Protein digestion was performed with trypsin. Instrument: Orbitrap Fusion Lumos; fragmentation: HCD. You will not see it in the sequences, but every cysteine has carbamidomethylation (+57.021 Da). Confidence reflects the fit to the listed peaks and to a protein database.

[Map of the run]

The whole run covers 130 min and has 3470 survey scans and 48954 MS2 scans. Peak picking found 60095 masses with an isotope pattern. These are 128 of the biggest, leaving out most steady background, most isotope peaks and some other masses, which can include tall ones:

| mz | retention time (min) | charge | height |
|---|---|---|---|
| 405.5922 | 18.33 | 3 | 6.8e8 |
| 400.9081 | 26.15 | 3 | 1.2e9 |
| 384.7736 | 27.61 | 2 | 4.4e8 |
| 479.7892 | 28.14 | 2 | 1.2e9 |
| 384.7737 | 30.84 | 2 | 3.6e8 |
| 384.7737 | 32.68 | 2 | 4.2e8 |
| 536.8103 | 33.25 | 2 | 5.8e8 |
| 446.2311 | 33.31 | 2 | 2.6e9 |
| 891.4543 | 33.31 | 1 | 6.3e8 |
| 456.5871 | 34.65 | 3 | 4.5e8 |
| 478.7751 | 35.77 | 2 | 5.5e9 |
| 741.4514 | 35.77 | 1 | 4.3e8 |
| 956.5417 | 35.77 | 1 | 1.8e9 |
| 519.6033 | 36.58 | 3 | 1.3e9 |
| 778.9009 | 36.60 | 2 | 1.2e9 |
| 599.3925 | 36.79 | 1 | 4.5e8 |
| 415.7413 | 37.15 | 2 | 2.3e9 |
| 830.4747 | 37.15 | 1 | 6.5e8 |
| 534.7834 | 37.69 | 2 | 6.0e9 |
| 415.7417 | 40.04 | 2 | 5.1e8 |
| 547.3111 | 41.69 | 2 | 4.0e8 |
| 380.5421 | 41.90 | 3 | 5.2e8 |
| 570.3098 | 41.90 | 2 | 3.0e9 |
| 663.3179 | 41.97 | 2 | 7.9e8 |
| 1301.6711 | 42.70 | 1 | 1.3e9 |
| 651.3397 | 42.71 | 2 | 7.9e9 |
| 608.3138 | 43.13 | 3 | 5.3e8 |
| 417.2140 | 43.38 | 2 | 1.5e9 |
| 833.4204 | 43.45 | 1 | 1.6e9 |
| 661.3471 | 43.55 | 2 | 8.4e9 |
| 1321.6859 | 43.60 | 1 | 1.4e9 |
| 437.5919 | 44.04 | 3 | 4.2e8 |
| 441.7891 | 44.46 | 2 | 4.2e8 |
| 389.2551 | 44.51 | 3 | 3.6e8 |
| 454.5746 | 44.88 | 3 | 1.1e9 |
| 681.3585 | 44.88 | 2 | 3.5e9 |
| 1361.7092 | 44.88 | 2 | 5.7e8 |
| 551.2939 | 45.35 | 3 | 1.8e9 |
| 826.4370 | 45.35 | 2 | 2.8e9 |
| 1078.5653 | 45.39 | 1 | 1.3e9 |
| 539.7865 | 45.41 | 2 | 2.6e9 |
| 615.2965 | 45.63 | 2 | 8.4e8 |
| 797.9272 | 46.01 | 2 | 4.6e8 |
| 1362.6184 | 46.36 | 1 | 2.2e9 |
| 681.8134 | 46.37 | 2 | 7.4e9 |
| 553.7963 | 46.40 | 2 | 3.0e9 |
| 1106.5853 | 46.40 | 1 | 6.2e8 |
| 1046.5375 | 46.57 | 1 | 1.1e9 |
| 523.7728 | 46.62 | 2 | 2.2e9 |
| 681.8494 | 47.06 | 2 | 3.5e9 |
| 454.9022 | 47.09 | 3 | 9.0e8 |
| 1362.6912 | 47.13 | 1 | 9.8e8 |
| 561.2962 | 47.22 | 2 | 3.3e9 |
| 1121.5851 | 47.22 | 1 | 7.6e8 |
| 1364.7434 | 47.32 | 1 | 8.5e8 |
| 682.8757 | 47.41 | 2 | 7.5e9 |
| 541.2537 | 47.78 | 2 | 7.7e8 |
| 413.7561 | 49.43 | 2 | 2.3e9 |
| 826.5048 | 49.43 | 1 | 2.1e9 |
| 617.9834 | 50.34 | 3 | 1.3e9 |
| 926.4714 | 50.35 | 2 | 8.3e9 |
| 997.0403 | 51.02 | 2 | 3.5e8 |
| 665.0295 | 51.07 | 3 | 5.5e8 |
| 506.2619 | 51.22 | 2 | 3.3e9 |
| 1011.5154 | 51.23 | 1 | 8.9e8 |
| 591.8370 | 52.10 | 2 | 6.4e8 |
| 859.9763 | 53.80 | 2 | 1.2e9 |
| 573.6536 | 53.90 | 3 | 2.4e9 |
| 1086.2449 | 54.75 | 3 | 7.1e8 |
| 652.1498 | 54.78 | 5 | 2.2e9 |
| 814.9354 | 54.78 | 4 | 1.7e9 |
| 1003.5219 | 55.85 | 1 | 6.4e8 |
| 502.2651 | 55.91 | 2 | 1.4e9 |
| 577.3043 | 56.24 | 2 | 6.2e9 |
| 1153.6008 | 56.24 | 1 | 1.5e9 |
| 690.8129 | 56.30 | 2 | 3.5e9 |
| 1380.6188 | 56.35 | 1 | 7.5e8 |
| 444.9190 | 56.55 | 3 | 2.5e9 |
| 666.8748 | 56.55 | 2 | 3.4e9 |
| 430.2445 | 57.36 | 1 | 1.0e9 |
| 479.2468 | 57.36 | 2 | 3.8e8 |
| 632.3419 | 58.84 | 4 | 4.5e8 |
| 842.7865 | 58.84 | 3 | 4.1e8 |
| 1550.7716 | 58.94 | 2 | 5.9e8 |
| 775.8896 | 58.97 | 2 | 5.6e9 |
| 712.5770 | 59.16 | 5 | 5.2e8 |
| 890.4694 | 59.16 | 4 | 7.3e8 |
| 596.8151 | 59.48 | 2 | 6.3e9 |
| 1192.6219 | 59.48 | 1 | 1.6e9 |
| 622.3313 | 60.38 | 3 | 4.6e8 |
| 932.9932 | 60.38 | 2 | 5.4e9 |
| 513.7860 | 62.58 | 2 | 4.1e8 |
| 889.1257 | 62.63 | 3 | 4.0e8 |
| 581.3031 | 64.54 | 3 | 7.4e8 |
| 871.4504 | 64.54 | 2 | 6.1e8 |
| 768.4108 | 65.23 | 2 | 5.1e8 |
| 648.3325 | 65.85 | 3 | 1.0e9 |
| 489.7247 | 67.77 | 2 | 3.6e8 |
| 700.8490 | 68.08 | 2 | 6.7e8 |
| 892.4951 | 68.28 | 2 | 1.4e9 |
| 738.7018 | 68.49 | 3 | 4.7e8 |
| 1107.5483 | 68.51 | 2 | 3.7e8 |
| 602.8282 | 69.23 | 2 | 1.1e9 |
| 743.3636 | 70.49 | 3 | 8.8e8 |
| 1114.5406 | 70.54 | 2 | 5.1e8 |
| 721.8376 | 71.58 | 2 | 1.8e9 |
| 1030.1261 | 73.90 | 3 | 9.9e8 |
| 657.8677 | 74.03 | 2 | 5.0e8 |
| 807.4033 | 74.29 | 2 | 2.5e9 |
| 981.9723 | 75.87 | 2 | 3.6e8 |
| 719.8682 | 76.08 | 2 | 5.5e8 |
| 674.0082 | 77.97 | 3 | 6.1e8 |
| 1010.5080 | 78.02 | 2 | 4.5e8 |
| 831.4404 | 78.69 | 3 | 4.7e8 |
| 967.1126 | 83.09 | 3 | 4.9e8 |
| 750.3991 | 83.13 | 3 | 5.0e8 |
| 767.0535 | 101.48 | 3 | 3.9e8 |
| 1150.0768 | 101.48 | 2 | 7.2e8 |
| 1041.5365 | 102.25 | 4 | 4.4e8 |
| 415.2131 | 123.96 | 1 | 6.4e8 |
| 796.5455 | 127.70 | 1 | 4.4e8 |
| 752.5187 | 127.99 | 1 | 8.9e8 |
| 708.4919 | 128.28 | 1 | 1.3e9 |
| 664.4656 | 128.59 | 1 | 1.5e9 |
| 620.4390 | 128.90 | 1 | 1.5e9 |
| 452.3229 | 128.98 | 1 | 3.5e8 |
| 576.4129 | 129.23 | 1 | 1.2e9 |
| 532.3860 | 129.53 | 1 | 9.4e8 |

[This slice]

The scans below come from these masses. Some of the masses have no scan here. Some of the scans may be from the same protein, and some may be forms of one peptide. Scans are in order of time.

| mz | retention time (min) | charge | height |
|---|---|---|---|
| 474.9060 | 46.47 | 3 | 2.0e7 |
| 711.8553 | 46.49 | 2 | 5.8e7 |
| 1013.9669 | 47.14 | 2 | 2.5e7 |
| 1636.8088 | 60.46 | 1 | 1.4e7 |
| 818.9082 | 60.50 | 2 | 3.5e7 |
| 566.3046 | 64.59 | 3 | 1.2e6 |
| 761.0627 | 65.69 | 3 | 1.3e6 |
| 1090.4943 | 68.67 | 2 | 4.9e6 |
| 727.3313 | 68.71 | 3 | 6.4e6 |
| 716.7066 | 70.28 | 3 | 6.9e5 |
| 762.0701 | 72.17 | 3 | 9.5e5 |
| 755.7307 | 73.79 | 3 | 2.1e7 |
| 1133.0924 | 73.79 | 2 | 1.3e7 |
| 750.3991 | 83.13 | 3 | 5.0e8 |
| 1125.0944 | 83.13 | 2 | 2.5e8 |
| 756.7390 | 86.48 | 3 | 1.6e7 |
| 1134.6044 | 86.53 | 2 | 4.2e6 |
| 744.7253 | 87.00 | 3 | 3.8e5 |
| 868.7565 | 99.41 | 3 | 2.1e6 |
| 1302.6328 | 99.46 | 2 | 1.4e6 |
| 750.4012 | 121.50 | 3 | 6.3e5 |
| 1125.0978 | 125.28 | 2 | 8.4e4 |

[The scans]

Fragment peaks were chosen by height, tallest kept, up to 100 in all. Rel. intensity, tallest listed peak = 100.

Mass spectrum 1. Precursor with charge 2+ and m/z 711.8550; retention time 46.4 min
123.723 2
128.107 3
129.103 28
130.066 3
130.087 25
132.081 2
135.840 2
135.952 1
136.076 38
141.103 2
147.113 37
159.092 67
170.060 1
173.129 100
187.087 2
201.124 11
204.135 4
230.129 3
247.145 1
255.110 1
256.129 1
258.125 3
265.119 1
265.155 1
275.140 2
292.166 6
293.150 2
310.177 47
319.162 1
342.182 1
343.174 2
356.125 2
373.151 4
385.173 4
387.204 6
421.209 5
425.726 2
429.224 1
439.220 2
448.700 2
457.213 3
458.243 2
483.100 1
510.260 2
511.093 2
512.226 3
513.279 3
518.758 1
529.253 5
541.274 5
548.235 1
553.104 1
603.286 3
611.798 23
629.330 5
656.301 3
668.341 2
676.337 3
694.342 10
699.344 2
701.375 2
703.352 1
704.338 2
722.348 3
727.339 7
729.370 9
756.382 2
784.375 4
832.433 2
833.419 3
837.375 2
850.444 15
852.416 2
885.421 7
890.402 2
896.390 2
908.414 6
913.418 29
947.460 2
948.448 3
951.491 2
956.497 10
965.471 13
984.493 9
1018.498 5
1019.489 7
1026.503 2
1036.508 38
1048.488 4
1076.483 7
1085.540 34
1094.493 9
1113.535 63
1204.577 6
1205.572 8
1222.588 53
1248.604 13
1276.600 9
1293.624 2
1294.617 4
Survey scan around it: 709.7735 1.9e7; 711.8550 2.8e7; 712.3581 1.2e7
Matched peaks: 129.103 (y1-H2O), 130.087 (y1-NH3), 136.076 (Imm-Y), 147.113 (y1), 159.092 (Imm-W), 173.129 (a2), 201.124 (b2), 230.129 (internal WA-CO), 256.129 (internal PSA), 258.125 (internal WA), 292.166 (y2-H2O), 293.150 (y2-NH3), 310.177 (y2), 343.174 (internal ADR), 373.151 (internal WAD), 385.173 (internal PSAE), 387.204 (b3), 421.209 (y3-H2O), 425.726 (y7²⁺), 439.220 (y3), 458.243 (b4), 510.260 (y4), 518.758 (y9²⁺), 529.253 (internal WADR), 548.235 (internal PSAEY), 603.286 (y10-NH3²⁺), 611.798 (y10²⁺), 668.341 (y11²⁺), 676.337 (y6-H2O), 694.342 (y6), 701.375 (a6), 729.370 (b6), 832.433 (y7-H2O), 833.419 (y7-NH3), 850.444 (y7), 947.460 (y8-H2O), 948.448 (y8-NH3), 956.497 (a9), 965.471 (y8), 984.493 (b9), 1018.498 (y9-H2O), 1019.489 (y9-NH3), 1036.508 (y9), 1085.540 (a10), 1113.535 (b10), 1204.577 (y10-H2O), 1205.572 (y10-NH3), 1222.588 (y10), 1248.604 (a11), 1276.600 (b11)
Sequence: SIWADRPSAEYK 99%

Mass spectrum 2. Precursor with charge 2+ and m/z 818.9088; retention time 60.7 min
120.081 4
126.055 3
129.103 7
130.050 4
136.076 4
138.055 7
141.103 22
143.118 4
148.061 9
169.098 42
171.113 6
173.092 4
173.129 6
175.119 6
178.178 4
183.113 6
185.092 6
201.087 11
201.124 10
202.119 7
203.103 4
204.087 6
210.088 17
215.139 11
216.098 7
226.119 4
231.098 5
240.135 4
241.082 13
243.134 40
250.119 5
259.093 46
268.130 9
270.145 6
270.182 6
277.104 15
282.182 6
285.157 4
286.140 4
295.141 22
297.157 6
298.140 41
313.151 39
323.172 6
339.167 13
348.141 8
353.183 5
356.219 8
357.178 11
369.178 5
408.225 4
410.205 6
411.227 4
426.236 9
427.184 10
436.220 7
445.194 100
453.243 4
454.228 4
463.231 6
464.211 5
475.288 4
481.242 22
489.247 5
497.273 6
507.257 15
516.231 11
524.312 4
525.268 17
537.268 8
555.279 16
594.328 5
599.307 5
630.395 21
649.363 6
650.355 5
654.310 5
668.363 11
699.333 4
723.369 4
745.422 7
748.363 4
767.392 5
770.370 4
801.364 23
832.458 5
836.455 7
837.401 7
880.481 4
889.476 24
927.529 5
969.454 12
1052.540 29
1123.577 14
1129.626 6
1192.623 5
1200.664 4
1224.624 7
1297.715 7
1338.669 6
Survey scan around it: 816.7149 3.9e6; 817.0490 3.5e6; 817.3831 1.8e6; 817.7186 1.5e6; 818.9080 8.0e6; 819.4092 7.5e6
Matched peaks: 130.050 (y1-H2O), 148.061 (y1), 215.139 (a2), 240.135 (internal APA), 243.134 (b2), 259.093 (y2-H2O), 268.130 (internal PST-H2O), 270.145 (internal TAP), 277.104 (y2), 286.140 (internal PST), 295.141 (internal PSQ-H2O), 297.157 (internal QPA), 298.140 (internal PAE), 313.151 (internal PSQ), 348.141 (y3), 353.183 (internal PAPS), 356.219 (b3), 357.178 (internal APST), 369.178 (internal APAE), 410.205 (internal PSQP), 426.236 (internal IPSQ), 427.184 (y4-H2O), 445.194 (y4), 454.228 (internal PAPST), 481.242 (internal PSQPA), 516.231 (y5), 525.268 (internal PAPSTA), 650.355 (b6-H2O), 668.363 (b6), 801.364 (y8), 836.455 (b8), 969.454 (y10), 1192.623 (b12)
Sequence: LEIPSQPAPSTAPAEE 99%

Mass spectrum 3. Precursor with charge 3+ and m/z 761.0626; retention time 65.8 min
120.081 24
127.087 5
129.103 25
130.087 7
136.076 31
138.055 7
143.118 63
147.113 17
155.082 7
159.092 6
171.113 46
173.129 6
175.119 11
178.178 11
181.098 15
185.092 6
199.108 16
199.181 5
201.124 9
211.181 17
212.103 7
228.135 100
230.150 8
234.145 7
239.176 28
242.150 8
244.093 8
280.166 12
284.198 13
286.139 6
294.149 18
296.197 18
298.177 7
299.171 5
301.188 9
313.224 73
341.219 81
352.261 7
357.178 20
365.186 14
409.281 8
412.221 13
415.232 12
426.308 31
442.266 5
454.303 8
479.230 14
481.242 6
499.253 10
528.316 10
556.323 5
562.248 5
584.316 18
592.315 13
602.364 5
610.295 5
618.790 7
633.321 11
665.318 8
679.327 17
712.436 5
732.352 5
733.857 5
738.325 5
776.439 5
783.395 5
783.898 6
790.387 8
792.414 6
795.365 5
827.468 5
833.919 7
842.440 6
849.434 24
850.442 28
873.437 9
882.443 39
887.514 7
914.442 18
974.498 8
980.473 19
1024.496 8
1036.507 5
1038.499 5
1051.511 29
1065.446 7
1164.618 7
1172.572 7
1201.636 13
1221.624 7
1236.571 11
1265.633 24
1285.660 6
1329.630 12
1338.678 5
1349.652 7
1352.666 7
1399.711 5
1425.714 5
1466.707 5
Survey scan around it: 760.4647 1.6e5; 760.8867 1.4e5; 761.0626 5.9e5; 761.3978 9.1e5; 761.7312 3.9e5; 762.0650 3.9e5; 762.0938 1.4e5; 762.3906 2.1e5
Matched peaks: 129.103 (y1-H2O), 130.087 (y1-NH3), 143.118 (a2), 147.113 (y1), 171.113 (b2), 228.135 (b3), 230.150 (y2-CH4SO), 280.166 (internal PTV-H2O), 284.198 (internal IGL), 294.149 (y2), 298.177 (internal PTV), 299.171 (internal LNA), 301.188 (y3-CH4SO), 313.224 (a4), 341.219 (b4), 365.186 (y3), 412.221 (internal PTVN), 415.232 (y4-CH4SO), 426.308 (a5), 454.303 (b5), 479.230 (y4), 499.253 (internal PTVNS), 528.316 (y5-CH4SO), 592.315 (y5), 633.321 (y12-CH4SO²⁺), 665.318 (y12²⁺), 712.436 (y7-CH4SO), 776.439 (y7), 827.468 (y8-CH4SO), 882.443 (y17-CH4SO²⁺), 914.442 (y17²⁺), 974.498 (y9-CH4SO), 1038.499 (y9), 1265.633 (y12-CH4SO), 1329.630 (y12), 1352.666 (y13-CH4SO), 1466.707 (y14-CH4SO)
Sequence: GIGLIPTVNSPGHM(+15.99)DAILNAM(+15.99)K 99%

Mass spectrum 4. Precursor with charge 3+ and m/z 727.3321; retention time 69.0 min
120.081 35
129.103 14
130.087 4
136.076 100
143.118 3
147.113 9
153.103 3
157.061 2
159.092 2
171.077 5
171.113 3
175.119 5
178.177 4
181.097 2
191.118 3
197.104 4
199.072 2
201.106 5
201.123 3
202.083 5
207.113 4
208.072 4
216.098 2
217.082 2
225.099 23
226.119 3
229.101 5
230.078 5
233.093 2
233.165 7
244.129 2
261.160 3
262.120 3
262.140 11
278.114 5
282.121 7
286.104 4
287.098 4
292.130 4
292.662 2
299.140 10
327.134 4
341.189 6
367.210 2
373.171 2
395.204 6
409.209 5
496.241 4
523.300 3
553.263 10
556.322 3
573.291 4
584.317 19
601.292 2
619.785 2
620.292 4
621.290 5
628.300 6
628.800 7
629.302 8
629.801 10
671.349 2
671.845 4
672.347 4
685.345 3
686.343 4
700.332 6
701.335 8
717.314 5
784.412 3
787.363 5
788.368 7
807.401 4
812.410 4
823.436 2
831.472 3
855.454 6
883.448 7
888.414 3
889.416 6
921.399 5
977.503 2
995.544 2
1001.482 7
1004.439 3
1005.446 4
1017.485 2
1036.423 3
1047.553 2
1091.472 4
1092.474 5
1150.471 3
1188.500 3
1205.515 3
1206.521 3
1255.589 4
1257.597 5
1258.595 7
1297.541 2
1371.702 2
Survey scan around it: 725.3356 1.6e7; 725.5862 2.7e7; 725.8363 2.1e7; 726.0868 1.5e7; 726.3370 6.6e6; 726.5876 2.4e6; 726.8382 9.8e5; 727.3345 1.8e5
Matched peaks: 120.081 (Imm-F), 129.103 (y1-H2O), 130.087 (y1-NH3), 136.076 (Imm-Y), 147.113 (y1), 244.129 (y2-H2O), 262.140 (y2), 287.098 (internal NDG), 292.662 (b5²⁺), 341.189 (b6²⁺), 373.171 (y3-H2O), 556.322 (a5), 584.317 (b5), 621.290 (b11-H2O²⁺), 717.314 (y5), 784.412 (a7), 812.410 (b7), 855.454 (a8), 883.448 (b8), 921.399 (y7), 1036.423 (y8), 1150.471 (y9), 1297.541 (y10)
Sequence: ERGLQPMAFNDGFYYEDK 99%

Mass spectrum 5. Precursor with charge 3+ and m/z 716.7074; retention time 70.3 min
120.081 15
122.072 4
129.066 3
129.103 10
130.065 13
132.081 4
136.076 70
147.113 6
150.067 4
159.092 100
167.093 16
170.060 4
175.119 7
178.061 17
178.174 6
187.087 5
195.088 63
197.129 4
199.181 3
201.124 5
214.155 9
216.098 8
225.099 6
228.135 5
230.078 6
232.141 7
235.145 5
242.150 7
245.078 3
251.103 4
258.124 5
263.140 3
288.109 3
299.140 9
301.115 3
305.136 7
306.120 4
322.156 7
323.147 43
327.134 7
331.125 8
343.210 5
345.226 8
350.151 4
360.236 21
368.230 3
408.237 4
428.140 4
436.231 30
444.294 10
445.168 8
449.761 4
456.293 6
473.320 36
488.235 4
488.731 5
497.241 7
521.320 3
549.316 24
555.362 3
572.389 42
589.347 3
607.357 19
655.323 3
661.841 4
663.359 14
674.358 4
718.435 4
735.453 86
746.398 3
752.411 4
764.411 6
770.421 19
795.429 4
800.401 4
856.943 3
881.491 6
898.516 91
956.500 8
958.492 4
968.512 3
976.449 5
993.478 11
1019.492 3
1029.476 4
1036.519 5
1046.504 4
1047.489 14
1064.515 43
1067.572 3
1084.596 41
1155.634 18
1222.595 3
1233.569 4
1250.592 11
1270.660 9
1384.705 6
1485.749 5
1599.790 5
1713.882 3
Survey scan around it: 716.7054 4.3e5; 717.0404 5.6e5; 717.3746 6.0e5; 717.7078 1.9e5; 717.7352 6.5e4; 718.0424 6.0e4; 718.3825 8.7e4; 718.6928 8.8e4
Matched peaks: nothing assigned
Sequence: no peptide assigned

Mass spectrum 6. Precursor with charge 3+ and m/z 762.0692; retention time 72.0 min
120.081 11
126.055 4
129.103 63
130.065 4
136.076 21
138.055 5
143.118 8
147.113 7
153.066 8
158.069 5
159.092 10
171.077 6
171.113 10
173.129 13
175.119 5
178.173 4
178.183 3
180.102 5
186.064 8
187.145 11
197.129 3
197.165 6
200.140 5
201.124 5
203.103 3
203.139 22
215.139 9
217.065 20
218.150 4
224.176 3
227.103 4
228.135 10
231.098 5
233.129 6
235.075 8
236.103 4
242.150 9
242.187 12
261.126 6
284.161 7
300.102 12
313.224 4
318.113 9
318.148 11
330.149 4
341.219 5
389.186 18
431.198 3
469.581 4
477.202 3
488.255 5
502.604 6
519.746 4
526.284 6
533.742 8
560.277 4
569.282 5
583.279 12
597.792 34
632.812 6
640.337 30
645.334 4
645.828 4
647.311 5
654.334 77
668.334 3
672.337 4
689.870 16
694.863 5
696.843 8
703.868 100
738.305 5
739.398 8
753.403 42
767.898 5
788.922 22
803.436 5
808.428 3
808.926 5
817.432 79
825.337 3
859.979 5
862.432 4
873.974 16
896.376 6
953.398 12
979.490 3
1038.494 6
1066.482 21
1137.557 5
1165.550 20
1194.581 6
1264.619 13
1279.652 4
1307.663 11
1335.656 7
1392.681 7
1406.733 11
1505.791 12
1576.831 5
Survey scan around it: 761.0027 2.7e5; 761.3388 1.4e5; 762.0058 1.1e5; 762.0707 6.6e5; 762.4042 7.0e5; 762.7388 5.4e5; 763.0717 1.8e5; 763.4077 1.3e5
Matched peaks: 143.118 (internal GL-CO), 171.113 (internal GL), 187.145 (internal TL-CO), 197.129 (internal TL-H2O), 203.103 (internal ET-CO), 203.139 (y2), 215.139 (internal TL), 217.065 (internal M(+15.99)S-H2O), 224.176 (b2-H2O), 227.103 (internal PE), 228.135 (internal VAG), 231.098 (internal ET), 235.075 (internal M(+15.99)S), 242.150 (internal AGL), 242.187 (b2), 261.126 (internal LM(+15.99)), 318.148 (internal GLM(+15.99)), 341.219 (internal AGLV), 389.186 (internal AGLM(+15.99)), 560.277 (b11-H2O²⁺), 569.282 (b11²⁺), 597.792 (b12²⁺), 645.334 (b13-H2O²⁺), 645.828 (b13-NH3²⁺), 654.334 (b13²⁺), 694.863 (b14-H2O²⁺), 703.868 (b14²⁺), 753.403 (b15²⁺), 788.922 (b16²⁺), 808.428 (b17-H2O²⁺), 808.926 (b17-NH3²⁺), 817.432 (b17²⁺), 873.974 (b18²⁺), 979.490 (b9), 1137.557 (b11), 1194.581 (b12), 1307.663 (b13), 1406.733 (b14), 1505.791 (b15), 1576.831 (b16)
Sequence: KLPETGTHDSAGLVVAGLM(+15.99)STLA 99%

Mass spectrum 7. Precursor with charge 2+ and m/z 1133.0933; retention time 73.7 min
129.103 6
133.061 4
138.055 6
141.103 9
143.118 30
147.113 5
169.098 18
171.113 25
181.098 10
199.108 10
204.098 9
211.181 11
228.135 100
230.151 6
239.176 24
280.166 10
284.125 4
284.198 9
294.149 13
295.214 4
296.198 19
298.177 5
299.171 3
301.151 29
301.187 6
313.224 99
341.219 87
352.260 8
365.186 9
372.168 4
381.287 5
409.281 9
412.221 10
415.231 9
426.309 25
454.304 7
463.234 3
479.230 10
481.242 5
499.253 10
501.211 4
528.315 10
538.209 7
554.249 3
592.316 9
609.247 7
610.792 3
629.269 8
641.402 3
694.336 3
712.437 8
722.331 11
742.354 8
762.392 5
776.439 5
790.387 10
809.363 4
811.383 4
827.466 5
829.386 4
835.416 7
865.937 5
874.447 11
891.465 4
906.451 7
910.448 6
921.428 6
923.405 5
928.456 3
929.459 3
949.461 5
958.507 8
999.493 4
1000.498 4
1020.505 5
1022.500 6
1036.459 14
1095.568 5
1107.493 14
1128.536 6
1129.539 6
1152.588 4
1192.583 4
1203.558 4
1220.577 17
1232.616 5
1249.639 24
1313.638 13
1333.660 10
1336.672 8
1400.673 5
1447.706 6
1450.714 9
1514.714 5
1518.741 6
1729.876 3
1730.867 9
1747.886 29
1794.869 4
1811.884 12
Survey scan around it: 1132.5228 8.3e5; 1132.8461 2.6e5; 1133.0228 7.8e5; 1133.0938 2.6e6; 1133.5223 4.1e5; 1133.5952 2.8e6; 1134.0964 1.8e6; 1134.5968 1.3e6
Compared with scan 3, the neutral mass is about 15.99 Da lighter. The peaks in common include that scan's b4, b5, y1, y2, y3, y4, y5 and y7. Moved by the same mass, divided by the ion's charge: that scan's y9 to 1022.500, y12 to 1313.638, y17²⁺ to 906.451.
Matched peaks: 129.103 (y1-H2O), 143.118 (a2), 147.113 (y1), 171.113 (b2), 228.135 (b3), 230.151 (y2-CH4SO), 280.166 (internal PTV-H2O), 284.198 (internal IGL), 294.149 (y2), 298.177 (internal PTV), 299.171 (internal LNA), 301.151 (internal VNS), 301.187 (y3-CH4SO), 313.224 (a4), 341.219 (b4), 365.186 (y3), 412.221 (internal PTVN), 415.231 (y4-CH4SO), 426.309 (a5), 454.304 (b5), 479.230 (y4), 499.253 (internal PTVNS), 528.315 (y5-CH4SO), 538.209 (internal PGHMD), 592.316 (y5), 609.247 (internal PGHMDA), 641.402 (y6-CH4SO), 712.437 (y7-CH4SO), 776.439 (y7), 827.466 (y8-CH4SO), 874.447 (y17-CH4SO²⁺), 891.465 (y8), 906.451 (y17²⁺), 958.507 (y9-CH4SO), 1022.500 (y9), 1095.568 (y21-H2O²⁺), 1152.588 (y11-CH4SO), 1249.639 (y12-CH4SO), 1313.638 (y12), 1336.672 (y13-CH4SO), 1400.673 (y13), 1450.714 (y14-CH4SO), 1514.714 (y14), 1747.886 (y17-CH4SO), 1794.869 (y17-NH3), 1811.884 (y17)
Sequence: GIGLIPTVNSPGHMDAILNAM(+15.99)K 99%

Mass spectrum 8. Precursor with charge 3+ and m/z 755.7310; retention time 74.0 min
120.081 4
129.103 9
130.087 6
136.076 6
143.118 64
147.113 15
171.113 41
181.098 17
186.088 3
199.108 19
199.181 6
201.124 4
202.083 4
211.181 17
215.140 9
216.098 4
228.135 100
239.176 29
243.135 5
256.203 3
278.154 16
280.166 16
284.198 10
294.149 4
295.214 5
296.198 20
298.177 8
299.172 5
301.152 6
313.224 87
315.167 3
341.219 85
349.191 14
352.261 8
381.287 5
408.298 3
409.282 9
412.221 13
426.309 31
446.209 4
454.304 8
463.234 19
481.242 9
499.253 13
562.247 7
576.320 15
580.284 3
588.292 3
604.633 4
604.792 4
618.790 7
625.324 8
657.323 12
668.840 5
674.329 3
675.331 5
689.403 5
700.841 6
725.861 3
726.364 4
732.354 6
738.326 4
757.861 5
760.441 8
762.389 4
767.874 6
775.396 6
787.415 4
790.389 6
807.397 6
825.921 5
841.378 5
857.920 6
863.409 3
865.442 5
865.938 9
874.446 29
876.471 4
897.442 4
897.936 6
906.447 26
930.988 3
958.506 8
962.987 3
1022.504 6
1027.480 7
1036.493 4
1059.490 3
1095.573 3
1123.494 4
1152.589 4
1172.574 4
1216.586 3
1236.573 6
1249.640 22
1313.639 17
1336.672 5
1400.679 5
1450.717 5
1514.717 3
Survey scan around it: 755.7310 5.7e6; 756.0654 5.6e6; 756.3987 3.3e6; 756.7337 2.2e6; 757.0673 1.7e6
The same neutral mass as scan 7, in a different charge state and at about the same time. A modification may sit on another residue here, which would move the fragments between the two sites. The peaks in common include that scan's b4, b5, y1, y9, y12, y13, y14 and y17²⁺.
Matched peaks: 129.103 (y1-H2O), 130.087 (y1-NH3), 143.118 (a2), 147.113 (y1), 171.113 (b2), 181.098 (internal PT-H2O), 186.088 (internal NA), 199.108 (internal PT), 201.124 (internal TV), 202.083 (internal NS), 228.135 (b3), 278.154 (y2), 280.166 (internal PTV-H2O), 284.198 (internal IGL), 298.177 (internal PTV), 299.172 (internal LNA), 301.152 (internal VNS), 313.224 (a4), 315.167 (internal TVN), 341.219 (b4), 349.191 (y3), 412.221 (internal PTVN), 426.309 (a5), 446.209 (y4-NH3), 454.304 (b5), 463.234 (y4), 499.253 (internal PTVNS), 576.320 (y5), 580.284 (y10²⁺), 625.324 (y12-CH4SO²⁺), 657.323 (y12²⁺), 668.840 (y13-CH4SO²⁺), 689.403 (y6), 700.841 (y13²⁺), 725.861 (y14-CH4SO²⁺), 726.364 (y14-CH4SO²⁺ isotope), 757.861 (y14²⁺), 760.441 (y7), 775.396 (y15-CH4SO²⁺), 807.397 (y15²⁺), 825.921 (y16-CH4SO²⁺), 857.920 (y16²⁺), 874.446 (y17-CH4SO²⁺), 897.442 (y17-H2O²⁺), 897.936 (y17-NH3²⁺), 906.447 (y17²⁺), 930.988 (y18-CH4SO²⁺), 958.506 (y9-CH4SO), 962.987 (y18²⁺), 1022.504 (y9), 1095.573 (y21-H2O²⁺), 1152.589 (y11-CH4SO), 1216.586 (y11), 1249.640 (y12-CH4SO), 1313.639 (y12), 1336.672 (y13-CH4SO), 1400.679 (y13), 1450.717 (y14-CH4SO), 1514.717 (y14)
Sequence: GIGLIPTVNSPGHM(+15.99)DAILNAMK 99%

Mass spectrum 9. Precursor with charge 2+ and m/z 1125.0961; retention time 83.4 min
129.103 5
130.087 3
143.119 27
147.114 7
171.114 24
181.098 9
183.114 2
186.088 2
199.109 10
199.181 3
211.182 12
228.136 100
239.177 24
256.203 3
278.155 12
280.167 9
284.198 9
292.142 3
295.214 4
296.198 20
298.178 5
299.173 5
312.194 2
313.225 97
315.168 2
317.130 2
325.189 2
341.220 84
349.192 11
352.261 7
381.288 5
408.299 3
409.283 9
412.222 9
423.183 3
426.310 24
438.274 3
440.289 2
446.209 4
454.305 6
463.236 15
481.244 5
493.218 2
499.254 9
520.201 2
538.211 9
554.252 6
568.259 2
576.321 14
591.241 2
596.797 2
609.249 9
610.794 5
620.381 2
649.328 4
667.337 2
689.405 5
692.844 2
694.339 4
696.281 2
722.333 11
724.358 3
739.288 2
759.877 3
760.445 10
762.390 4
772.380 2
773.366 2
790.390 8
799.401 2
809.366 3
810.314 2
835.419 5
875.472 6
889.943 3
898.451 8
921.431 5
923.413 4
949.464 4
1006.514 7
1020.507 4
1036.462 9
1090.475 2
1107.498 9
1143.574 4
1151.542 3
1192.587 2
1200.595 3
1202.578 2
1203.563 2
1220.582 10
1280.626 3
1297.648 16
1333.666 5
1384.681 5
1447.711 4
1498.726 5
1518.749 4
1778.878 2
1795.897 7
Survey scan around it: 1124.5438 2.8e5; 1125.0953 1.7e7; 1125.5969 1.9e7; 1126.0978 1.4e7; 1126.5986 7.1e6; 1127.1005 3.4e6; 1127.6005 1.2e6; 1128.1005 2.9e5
Compared with scan 8, this peptide measures about 15.99 Da lighter. Shared peaks include that scan's b5, y1, y2, y3, y4, y5, y6 and y7. Moved by the same mass, divided by the ion's charge: that scan's y9 to 1006.514, y11 to 1200.595, y12 to 1297.648, y12²⁺ to 649.328, y13 to 1384.681.
Matched peaks: 129.103 (y1-H2O), 130.087 (y1-NH3), 143.119 (a2), 147.114 (y1), 171.114 (b2), 181.098 (internal PT-H2O), 186.088 (internal NA), 199.109 (internal PT), 228.136 (b3), 278.155 (y2), 280.167 (internal PTV-H2O), 284.198 (internal IGL), 292.142 (internal PGH), 298.178 (internal PTV), 299.173 (internal LNA), 312.194 (internal IPT), 313.225 (a4), 315.168 (internal TVN), 317.130 (internal NAM), 341.220 (b4), 349.192 (y3), 412.222 (internal PTVN), 423.183 (internal PGHM), 426.310 (a5), 446.209 (y4-NH3), 454.305 (b5), 463.236 (y4), 499.254 (internal PTVNS), 538.211 (internal PGHMD), 576.321 (y5), 609.249 (internal PGHMDA), 649.328 (y12²⁺), 689.405 (y6), 692.844 (y13²⁺), 760.445 (y7), 772.380 (b16-NH3²⁺), 790.390 (y15-H2O²⁺), 799.401 (y15²⁺), 875.472 (y8), 889.943 (y17-NH3²⁺), 898.451 (y17²⁺), 1006.514 (y9), 1143.574 (y10), 1200.595 (y11), 1280.626 (y12-NH3), 1297.648 (y12), 1384.681 (y13), 1498.726 (y14), 1778.878 (y17-NH3), 1795.897 (y17)
Sequence: GIGLIPTVNSPGHMDAILNAMK 99%

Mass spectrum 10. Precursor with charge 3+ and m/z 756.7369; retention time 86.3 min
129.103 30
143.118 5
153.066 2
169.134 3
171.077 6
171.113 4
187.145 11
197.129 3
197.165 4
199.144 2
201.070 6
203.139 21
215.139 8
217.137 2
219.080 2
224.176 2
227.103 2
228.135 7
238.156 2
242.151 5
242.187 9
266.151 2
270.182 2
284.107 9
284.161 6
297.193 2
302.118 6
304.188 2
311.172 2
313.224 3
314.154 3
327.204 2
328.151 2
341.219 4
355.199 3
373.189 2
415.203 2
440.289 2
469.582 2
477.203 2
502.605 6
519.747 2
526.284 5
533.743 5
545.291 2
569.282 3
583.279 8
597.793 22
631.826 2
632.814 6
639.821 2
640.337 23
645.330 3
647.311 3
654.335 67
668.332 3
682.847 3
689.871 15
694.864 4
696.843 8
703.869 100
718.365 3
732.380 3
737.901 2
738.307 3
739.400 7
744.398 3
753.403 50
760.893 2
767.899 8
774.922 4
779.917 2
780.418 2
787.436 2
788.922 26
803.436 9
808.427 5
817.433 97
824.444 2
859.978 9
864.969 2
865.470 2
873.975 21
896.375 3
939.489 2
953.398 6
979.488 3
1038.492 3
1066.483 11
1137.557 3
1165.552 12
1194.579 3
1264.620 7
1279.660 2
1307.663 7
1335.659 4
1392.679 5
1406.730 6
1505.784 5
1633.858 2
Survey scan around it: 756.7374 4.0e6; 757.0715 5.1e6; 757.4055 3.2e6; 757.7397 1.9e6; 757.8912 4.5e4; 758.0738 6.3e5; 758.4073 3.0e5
Against scan 6, the neutral mass is about 16.00 Da lighter. Shared peaks include that scan's b13²⁺, b14, b14²⁺, b15²⁺, b16²⁺, b17²⁺, b18²⁺ and y2.
Matched peaks: 143.118 (internal GL-CO), 171.113 (internal GL), 187.145 (internal TL-CO), 197.129 (internal TL-H2O), 199.144 (internal VV), 201.070 (internal MS-H2O), 203.139 (y2), 215.139 (internal TL), 219.080 (internal MS), 224.176 (b2-H2O), 227.103 (internal PE), 228.135 (internal VAG), 242.151 (internal AGL), 242.187 (b2), 270.182 (internal GLV), 304.188 (y3), 327.204 (internal VVAG), 328.151 (internal PET), 341.219 (internal AGLV), 355.199 (b7-H2O²⁺), 373.189 (internal AGLM), 569.282 (b11²⁺), 597.793 (b12²⁺), 645.330 (b13-H2O²⁺), 654.335 (b13²⁺), 694.864 (b14-H2O²⁺), 703.869 (b14²⁺), 744.398 (b15-H2O²⁺), 753.403 (b15²⁺), 779.917 (b16-H2O²⁺), 780.418 (b16-H2O²⁺ isotope), 788.922 (b16²⁺), 808.427 (b17-H2O²⁺), 817.433 (b17²⁺), 864.969 (b18-H2O²⁺), 865.470 (b18-NH3²⁺), 873.975 (b18²⁺), 939.489 (b19²⁺), 979.488 (b9), 1137.557 (b11), 1194.579 (b12), 1279.660 (a13), 1307.663 (b13), 1406.730 (b14), 1633.858 (b17)
Sequence: KLPETGTHDSAGLVVAGLMSTLA 99%

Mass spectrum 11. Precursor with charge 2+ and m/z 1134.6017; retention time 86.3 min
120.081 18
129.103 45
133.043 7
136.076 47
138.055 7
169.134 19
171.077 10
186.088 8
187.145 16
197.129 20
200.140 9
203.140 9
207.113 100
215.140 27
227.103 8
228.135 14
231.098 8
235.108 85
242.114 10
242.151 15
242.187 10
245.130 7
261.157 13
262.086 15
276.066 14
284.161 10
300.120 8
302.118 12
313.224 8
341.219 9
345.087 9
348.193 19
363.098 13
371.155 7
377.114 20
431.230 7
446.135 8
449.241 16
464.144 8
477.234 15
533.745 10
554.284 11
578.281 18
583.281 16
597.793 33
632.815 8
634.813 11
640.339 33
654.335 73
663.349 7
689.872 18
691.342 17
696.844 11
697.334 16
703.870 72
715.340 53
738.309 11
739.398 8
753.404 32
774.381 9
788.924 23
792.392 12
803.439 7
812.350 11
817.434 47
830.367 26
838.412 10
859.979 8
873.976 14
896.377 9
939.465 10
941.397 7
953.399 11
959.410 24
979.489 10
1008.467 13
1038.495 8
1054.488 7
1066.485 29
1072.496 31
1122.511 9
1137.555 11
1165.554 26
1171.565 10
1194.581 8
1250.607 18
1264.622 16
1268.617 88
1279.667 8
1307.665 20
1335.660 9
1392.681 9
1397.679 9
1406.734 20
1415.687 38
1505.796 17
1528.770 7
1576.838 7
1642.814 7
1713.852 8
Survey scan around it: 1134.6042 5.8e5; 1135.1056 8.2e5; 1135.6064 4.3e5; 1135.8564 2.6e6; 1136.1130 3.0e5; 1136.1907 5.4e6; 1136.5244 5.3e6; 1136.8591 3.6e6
Same neutral mass as scan 10, in a different charge state and at about the same time. The peaks in common include that scan's b13²⁺, b14, b14²⁺, b15²⁺, b16²⁺, b17²⁺, b18²⁺ and y2.
Matched peaks: 203.140 (y2), 228.135 (internal VAG), 242.151 (internal AGL), 242.187 (b2), 341.219 (internal AGLV), 597.793 (b12²⁺), 654.335 (b13²⁺), 703.870 (b14²⁺), 753.404 (b15²⁺), 788.924 (b16²⁺), 817.434 (b17²⁺), 873.976 (b18²⁺), 979.489 (b9), 1137.555 (b11), 1194.581 (b12), 1279.667 (a13), 1307.665 (b13), 1406.734 (b14), 1505.796 (b15), 1576.838 (b16)
Sequence: KLPETGTHDSAGLVVAGLMSTLA 99%

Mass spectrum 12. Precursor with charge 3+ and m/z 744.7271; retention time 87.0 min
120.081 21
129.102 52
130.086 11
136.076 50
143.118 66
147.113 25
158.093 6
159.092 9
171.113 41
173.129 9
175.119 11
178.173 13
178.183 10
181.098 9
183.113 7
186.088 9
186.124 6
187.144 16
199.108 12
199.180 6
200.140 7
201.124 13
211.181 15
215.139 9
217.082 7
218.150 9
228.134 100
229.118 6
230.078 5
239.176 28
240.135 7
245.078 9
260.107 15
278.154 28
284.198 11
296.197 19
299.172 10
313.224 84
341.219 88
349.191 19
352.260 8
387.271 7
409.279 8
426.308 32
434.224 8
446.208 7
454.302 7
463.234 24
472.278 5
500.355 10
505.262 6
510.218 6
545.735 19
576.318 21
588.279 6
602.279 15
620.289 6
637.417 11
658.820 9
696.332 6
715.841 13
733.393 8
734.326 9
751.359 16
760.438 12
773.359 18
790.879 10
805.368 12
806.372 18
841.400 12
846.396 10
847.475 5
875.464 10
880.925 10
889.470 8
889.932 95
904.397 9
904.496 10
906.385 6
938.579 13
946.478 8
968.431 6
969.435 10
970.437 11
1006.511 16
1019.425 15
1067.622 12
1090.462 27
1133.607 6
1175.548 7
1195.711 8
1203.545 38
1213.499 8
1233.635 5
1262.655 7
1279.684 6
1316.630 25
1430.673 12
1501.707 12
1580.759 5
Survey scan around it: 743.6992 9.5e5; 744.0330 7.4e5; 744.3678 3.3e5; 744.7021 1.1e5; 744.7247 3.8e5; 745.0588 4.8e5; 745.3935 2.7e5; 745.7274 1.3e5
Against scan 9, this peptide measures about 17.02 Da lighter. Shared peaks include that scan's y1, y2, y3, y4, y5, y7, y8 and y9. Moved by the same mass, divided by the ion's charge: that scan's y15²⁺ to 790.879, y17²⁺ to 889.932.
Matched peaks: 129.102 (y1-H2O), 130.086 (y1-NH3), 143.118 (a2), 147.113 (y1), 171.113 (b2), 200.140 (a3), 228.134 (b3), 278.154 (y2), 284.198 (internal IGL), 299.172 (internal LNA), 313.224 (a4), 341.219 (b4), 349.191 (y3), 426.308 (a5), 446.208 (y4-NH3), 454.302 (b5), 463.234 (y4), 576.318 (y5), 760.438 (y7), 790.879 (y15²⁺), 841.400 (y16²⁺), 875.464 (y8), 880.925 (y17-H2O²⁺), 889.932 (y17²⁺), 946.478 (y18²⁺), 1006.511 (y9), 1580.759 (y15)
Sequence: GIGLIPTVN(-17.03)SPGHMDAILNAMK 70%

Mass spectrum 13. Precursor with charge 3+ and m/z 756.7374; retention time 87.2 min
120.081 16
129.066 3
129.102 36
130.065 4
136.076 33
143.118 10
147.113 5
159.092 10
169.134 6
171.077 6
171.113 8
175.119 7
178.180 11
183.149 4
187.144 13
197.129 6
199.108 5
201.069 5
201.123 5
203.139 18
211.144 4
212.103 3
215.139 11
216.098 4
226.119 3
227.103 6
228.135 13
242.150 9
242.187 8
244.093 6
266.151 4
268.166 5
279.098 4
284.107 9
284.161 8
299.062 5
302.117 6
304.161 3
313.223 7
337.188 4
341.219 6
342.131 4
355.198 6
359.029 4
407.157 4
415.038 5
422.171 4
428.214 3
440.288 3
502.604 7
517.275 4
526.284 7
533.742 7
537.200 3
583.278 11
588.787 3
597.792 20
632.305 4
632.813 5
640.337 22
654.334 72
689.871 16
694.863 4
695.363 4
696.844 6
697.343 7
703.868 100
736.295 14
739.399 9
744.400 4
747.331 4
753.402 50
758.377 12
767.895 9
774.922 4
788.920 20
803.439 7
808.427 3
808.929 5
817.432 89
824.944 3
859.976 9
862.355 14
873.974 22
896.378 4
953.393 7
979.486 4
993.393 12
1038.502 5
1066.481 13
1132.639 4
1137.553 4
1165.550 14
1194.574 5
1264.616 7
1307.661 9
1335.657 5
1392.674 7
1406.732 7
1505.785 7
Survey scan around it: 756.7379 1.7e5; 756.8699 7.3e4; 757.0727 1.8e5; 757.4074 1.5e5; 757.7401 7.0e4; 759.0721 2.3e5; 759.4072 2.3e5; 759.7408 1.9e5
Same precursor as scan 10. Recurring here: that scan's b13²⁺, b14, b14²⁺, b15²⁺, b16²⁺, b17²⁺, b18²⁺ and y2.
Matched peaks: 129.066 (internal AG), 143.118 (internal GL-CO), 171.113 (internal GL), 183.149 (internal LP-CO), 187.144 (internal TL-CO), 197.129 (internal TL-H2O), 199.108 (internal PE-CO), 203.139 (y2), 211.144 (internal LP), 215.139 (internal TL), 216.098 (internal SAG), 227.103 (internal PE), 228.135 (internal VAG), 242.150 (internal AGL), 242.187 (b2), 341.219 (internal AGLV), 355.198 (b7-H2O²⁺), 588.787 (b12-H2O²⁺), 597.792 (b12²⁺), 654.334 (b13²⁺), 694.863 (b14-H2O²⁺), 695.363 (b14-H2O²⁺ isotope), 703.868 (b14²⁺), 744.400 (b15-H2O²⁺), 753.402 (b15²⁺), 788.920 (b16²⁺), 808.427 (b17-H2O²⁺), 808.929 (b17-H2O²⁺ isotope), 817.432 (b17²⁺), 873.974 (b18²⁺), 979.486 (b9), 1137.553 (b11), 1194.574 (b12), 1307.661 (b13), 1406.732 (b14), 1505.785 (b15)
Sequence: KLPETGTHDSAGLVVAGLMSTLA 99%

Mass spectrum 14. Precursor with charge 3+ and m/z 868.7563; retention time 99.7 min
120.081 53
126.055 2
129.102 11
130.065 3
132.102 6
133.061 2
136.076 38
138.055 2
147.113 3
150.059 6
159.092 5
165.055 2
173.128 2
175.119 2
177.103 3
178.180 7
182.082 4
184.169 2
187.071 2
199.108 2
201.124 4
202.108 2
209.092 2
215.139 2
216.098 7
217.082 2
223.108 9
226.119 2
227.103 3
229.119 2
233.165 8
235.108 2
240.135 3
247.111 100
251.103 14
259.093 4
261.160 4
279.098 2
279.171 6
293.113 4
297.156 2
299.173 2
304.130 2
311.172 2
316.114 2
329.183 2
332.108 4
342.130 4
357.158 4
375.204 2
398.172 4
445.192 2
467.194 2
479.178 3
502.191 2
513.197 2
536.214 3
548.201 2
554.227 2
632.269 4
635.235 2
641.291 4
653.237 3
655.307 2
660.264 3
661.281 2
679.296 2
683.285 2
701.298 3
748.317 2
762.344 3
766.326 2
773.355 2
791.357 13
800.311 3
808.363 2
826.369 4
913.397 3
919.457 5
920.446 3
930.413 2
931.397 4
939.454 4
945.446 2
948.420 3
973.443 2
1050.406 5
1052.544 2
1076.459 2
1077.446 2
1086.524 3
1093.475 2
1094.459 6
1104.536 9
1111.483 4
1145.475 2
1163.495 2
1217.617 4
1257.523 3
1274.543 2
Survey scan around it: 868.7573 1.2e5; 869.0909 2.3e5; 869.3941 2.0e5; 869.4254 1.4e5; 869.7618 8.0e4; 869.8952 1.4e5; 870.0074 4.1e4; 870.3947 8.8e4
Matched peaks: 120.081 (Imm-F), 132.102 (y1), 136.076 (Imm-Y), 159.092 (Imm-W), 233.165 (a2), 261.160 (b2), 279.171 (y2), 299.173 (internal LGQ), 311.172 (internal LNT-H2O), 329.183 (internal LNT), 342.130 (internal PED), 375.204 (b3), 513.197 (internal PEDGGG), 762.344 (b7), 773.355 (y8-H2O), 791.357 (y8), 919.457 (y9), 930.413 (b8-H2O), 931.397 (b8-NH3), 948.420 (b8), 1086.524 (y11-H2O), 1093.475 (b9-H2O), 1094.459 (b9-NH3), 1104.536 (y11), 1111.483 (b9), 1217.617 (y12), 1257.523 (b10-NH3), 1274.543 (b10)
Sequence: FLNTNGDWYYILGQKPEDGGGFL 99%

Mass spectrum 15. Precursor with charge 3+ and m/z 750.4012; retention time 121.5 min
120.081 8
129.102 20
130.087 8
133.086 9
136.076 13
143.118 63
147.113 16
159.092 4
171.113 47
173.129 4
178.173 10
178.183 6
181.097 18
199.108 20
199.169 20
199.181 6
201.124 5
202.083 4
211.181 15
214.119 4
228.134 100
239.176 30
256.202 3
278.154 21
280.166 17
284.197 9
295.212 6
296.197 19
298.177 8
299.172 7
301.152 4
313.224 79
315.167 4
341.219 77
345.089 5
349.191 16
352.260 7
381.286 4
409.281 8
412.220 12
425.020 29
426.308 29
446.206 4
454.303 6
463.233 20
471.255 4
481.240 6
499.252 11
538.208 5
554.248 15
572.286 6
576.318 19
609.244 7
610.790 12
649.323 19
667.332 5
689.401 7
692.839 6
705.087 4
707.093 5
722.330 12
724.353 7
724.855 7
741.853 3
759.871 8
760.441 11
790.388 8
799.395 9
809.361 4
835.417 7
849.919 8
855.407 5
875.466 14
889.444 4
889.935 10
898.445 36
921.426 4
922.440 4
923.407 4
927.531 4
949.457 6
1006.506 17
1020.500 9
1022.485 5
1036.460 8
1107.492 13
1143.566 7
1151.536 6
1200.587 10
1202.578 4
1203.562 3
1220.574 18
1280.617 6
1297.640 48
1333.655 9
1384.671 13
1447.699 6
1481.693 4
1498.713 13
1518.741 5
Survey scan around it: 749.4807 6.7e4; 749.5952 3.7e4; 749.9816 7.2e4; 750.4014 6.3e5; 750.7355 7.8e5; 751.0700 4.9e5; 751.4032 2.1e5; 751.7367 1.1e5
Same neutral mass as scan 9, in a different charge state, but 38 min later. The peaks in common include that scan's y11, y12, y12²⁺, y13, y13²⁺, y14, y15²⁺ and y17²⁺.
Matched peaks: 129.102 (y1-H2O), 130.087 (y1-NH3), 143.118 (a2), 147.113 (y1), 171.113 (b2), 173.129 (internal TV-CO), 181.097 (internal PT-H2O), 199.108 (internal PT), 201.124 (internal TV), 202.083 (internal NS), 214.119 (internal VN), 228.134 (b3), 278.154 (y2), 280.166 (internal PTV-H2O), 284.197 (internal IGL), 298.177 (internal PTV), 299.172 (internal LNA), 301.152 (internal VNS), 313.224 (a4), 315.167 (internal TVN), 341.219 (b4), 349.191 (y3), 412.220 (internal PTVN), 426.308 (a5), 446.206 (y4-NH3), 454.303 (b5), 463.233 (y4), 499.252 (internal PTVNS), 538.208 (internal PGHMD), 572.286 (y10²⁺), 576.318 (y5), 609.244 (internal PGHMDA), 649.323 (y12²⁺), 689.401 (y6), 692.839 (y13²⁺), 760.441 (y7), 790.388 (y15-H2O²⁺), 799.395 (y15²⁺), 849.919 (y16²⁺), 875.466 (y8), 889.444 (y17-H2O²⁺), 889.935 (y17-NH3²⁺), 898.445 (y17²⁺), 1006.506 (y9), 1143.566 (y10), 1200.587 (y11), 1280.617 (y12-NH3), 1297.640 (y12), 1384.671 (y13), 1481.693 (y14-NH3), 1498.713 (y14)
Sequence: GIGLIPTVNSPGHMDAILNAMK 99%

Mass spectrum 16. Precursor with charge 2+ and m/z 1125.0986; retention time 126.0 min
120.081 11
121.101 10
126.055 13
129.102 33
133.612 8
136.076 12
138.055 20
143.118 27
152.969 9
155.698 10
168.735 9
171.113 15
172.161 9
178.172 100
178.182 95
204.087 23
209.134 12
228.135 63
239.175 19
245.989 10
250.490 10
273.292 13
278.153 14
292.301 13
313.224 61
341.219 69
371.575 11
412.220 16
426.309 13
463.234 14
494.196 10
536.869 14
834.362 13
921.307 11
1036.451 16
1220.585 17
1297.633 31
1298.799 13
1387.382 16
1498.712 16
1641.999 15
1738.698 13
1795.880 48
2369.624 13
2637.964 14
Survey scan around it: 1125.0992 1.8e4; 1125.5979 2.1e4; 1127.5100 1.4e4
Same neutral mass as scan 15, in a different charge state, but 5 min later. Recurring here: that scan's b2, b3, b4, y2, y4, y12 and y14.
Matched peaks: 129.102 (y1-H2O), 143.118 (a2), 171.113 (b2), 228.135 (b3), 278.153 (y2), 313.224 (a4), 341.219 (b4), 412.220 (internal PTVN), 463.234 (y4), 1297.633 (y12), 1498.712 (y14), 1795.880 (y17)
Sequence: GIGLIPTVNSPGHMDAILNAMK 90%

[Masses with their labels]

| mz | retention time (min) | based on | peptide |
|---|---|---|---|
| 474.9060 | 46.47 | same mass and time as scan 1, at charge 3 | SIWADRPSAEYK |
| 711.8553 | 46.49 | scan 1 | SIWADRPSAEYK |
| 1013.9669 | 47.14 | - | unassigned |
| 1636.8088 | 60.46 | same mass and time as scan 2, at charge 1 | LEIPSQPAPSTAPAEE |
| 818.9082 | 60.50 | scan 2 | LEIPSQPAPSTAPAEE |
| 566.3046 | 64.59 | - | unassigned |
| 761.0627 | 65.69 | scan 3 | GIGLIPTVNSPGHM(+15.99)DAILNAM(+15.99)K |
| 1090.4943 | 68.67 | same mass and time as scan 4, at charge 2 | ERGLQPMAFNDGFYYEDK |
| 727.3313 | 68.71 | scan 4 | ERGLQPMAFNDGFYYEDK |
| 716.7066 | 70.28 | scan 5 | unassigned |
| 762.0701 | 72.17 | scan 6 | KLPETGTHDSAGLVVAGLM(+15.99)STLA |
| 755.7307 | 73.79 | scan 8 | GIGLIPTVNSPGHM(+15.99)DAILNAMK |
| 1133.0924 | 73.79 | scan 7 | GIGLIPTVNSPGHMDAILNAM(+15.99)K |
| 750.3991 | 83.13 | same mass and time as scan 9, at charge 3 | GIGLIPTVNSPGHMDAILNAMK |
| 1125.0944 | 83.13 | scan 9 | GIGLIPTVNSPGHMDAILNAMK |
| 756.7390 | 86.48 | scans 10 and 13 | KLPETGTHDSAGLVVAGLMSTLA |
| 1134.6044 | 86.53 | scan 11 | KLPETGTHDSAGLVVAGLMSTLA |
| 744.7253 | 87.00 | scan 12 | GIGLIPTVN(-17.03)SPGHMDAILNAMK (uncertain) |
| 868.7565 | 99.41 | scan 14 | FLNTNGDWYYILGQKPEDGGGFL |
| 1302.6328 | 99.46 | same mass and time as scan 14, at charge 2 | FLNTNGDWYYILGQKPEDGGGFL |
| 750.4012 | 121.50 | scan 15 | GIGLIPTVNSPGHMDAILNAMK |
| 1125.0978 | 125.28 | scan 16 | GIGLIPTVNSPGHMDAILNAMK |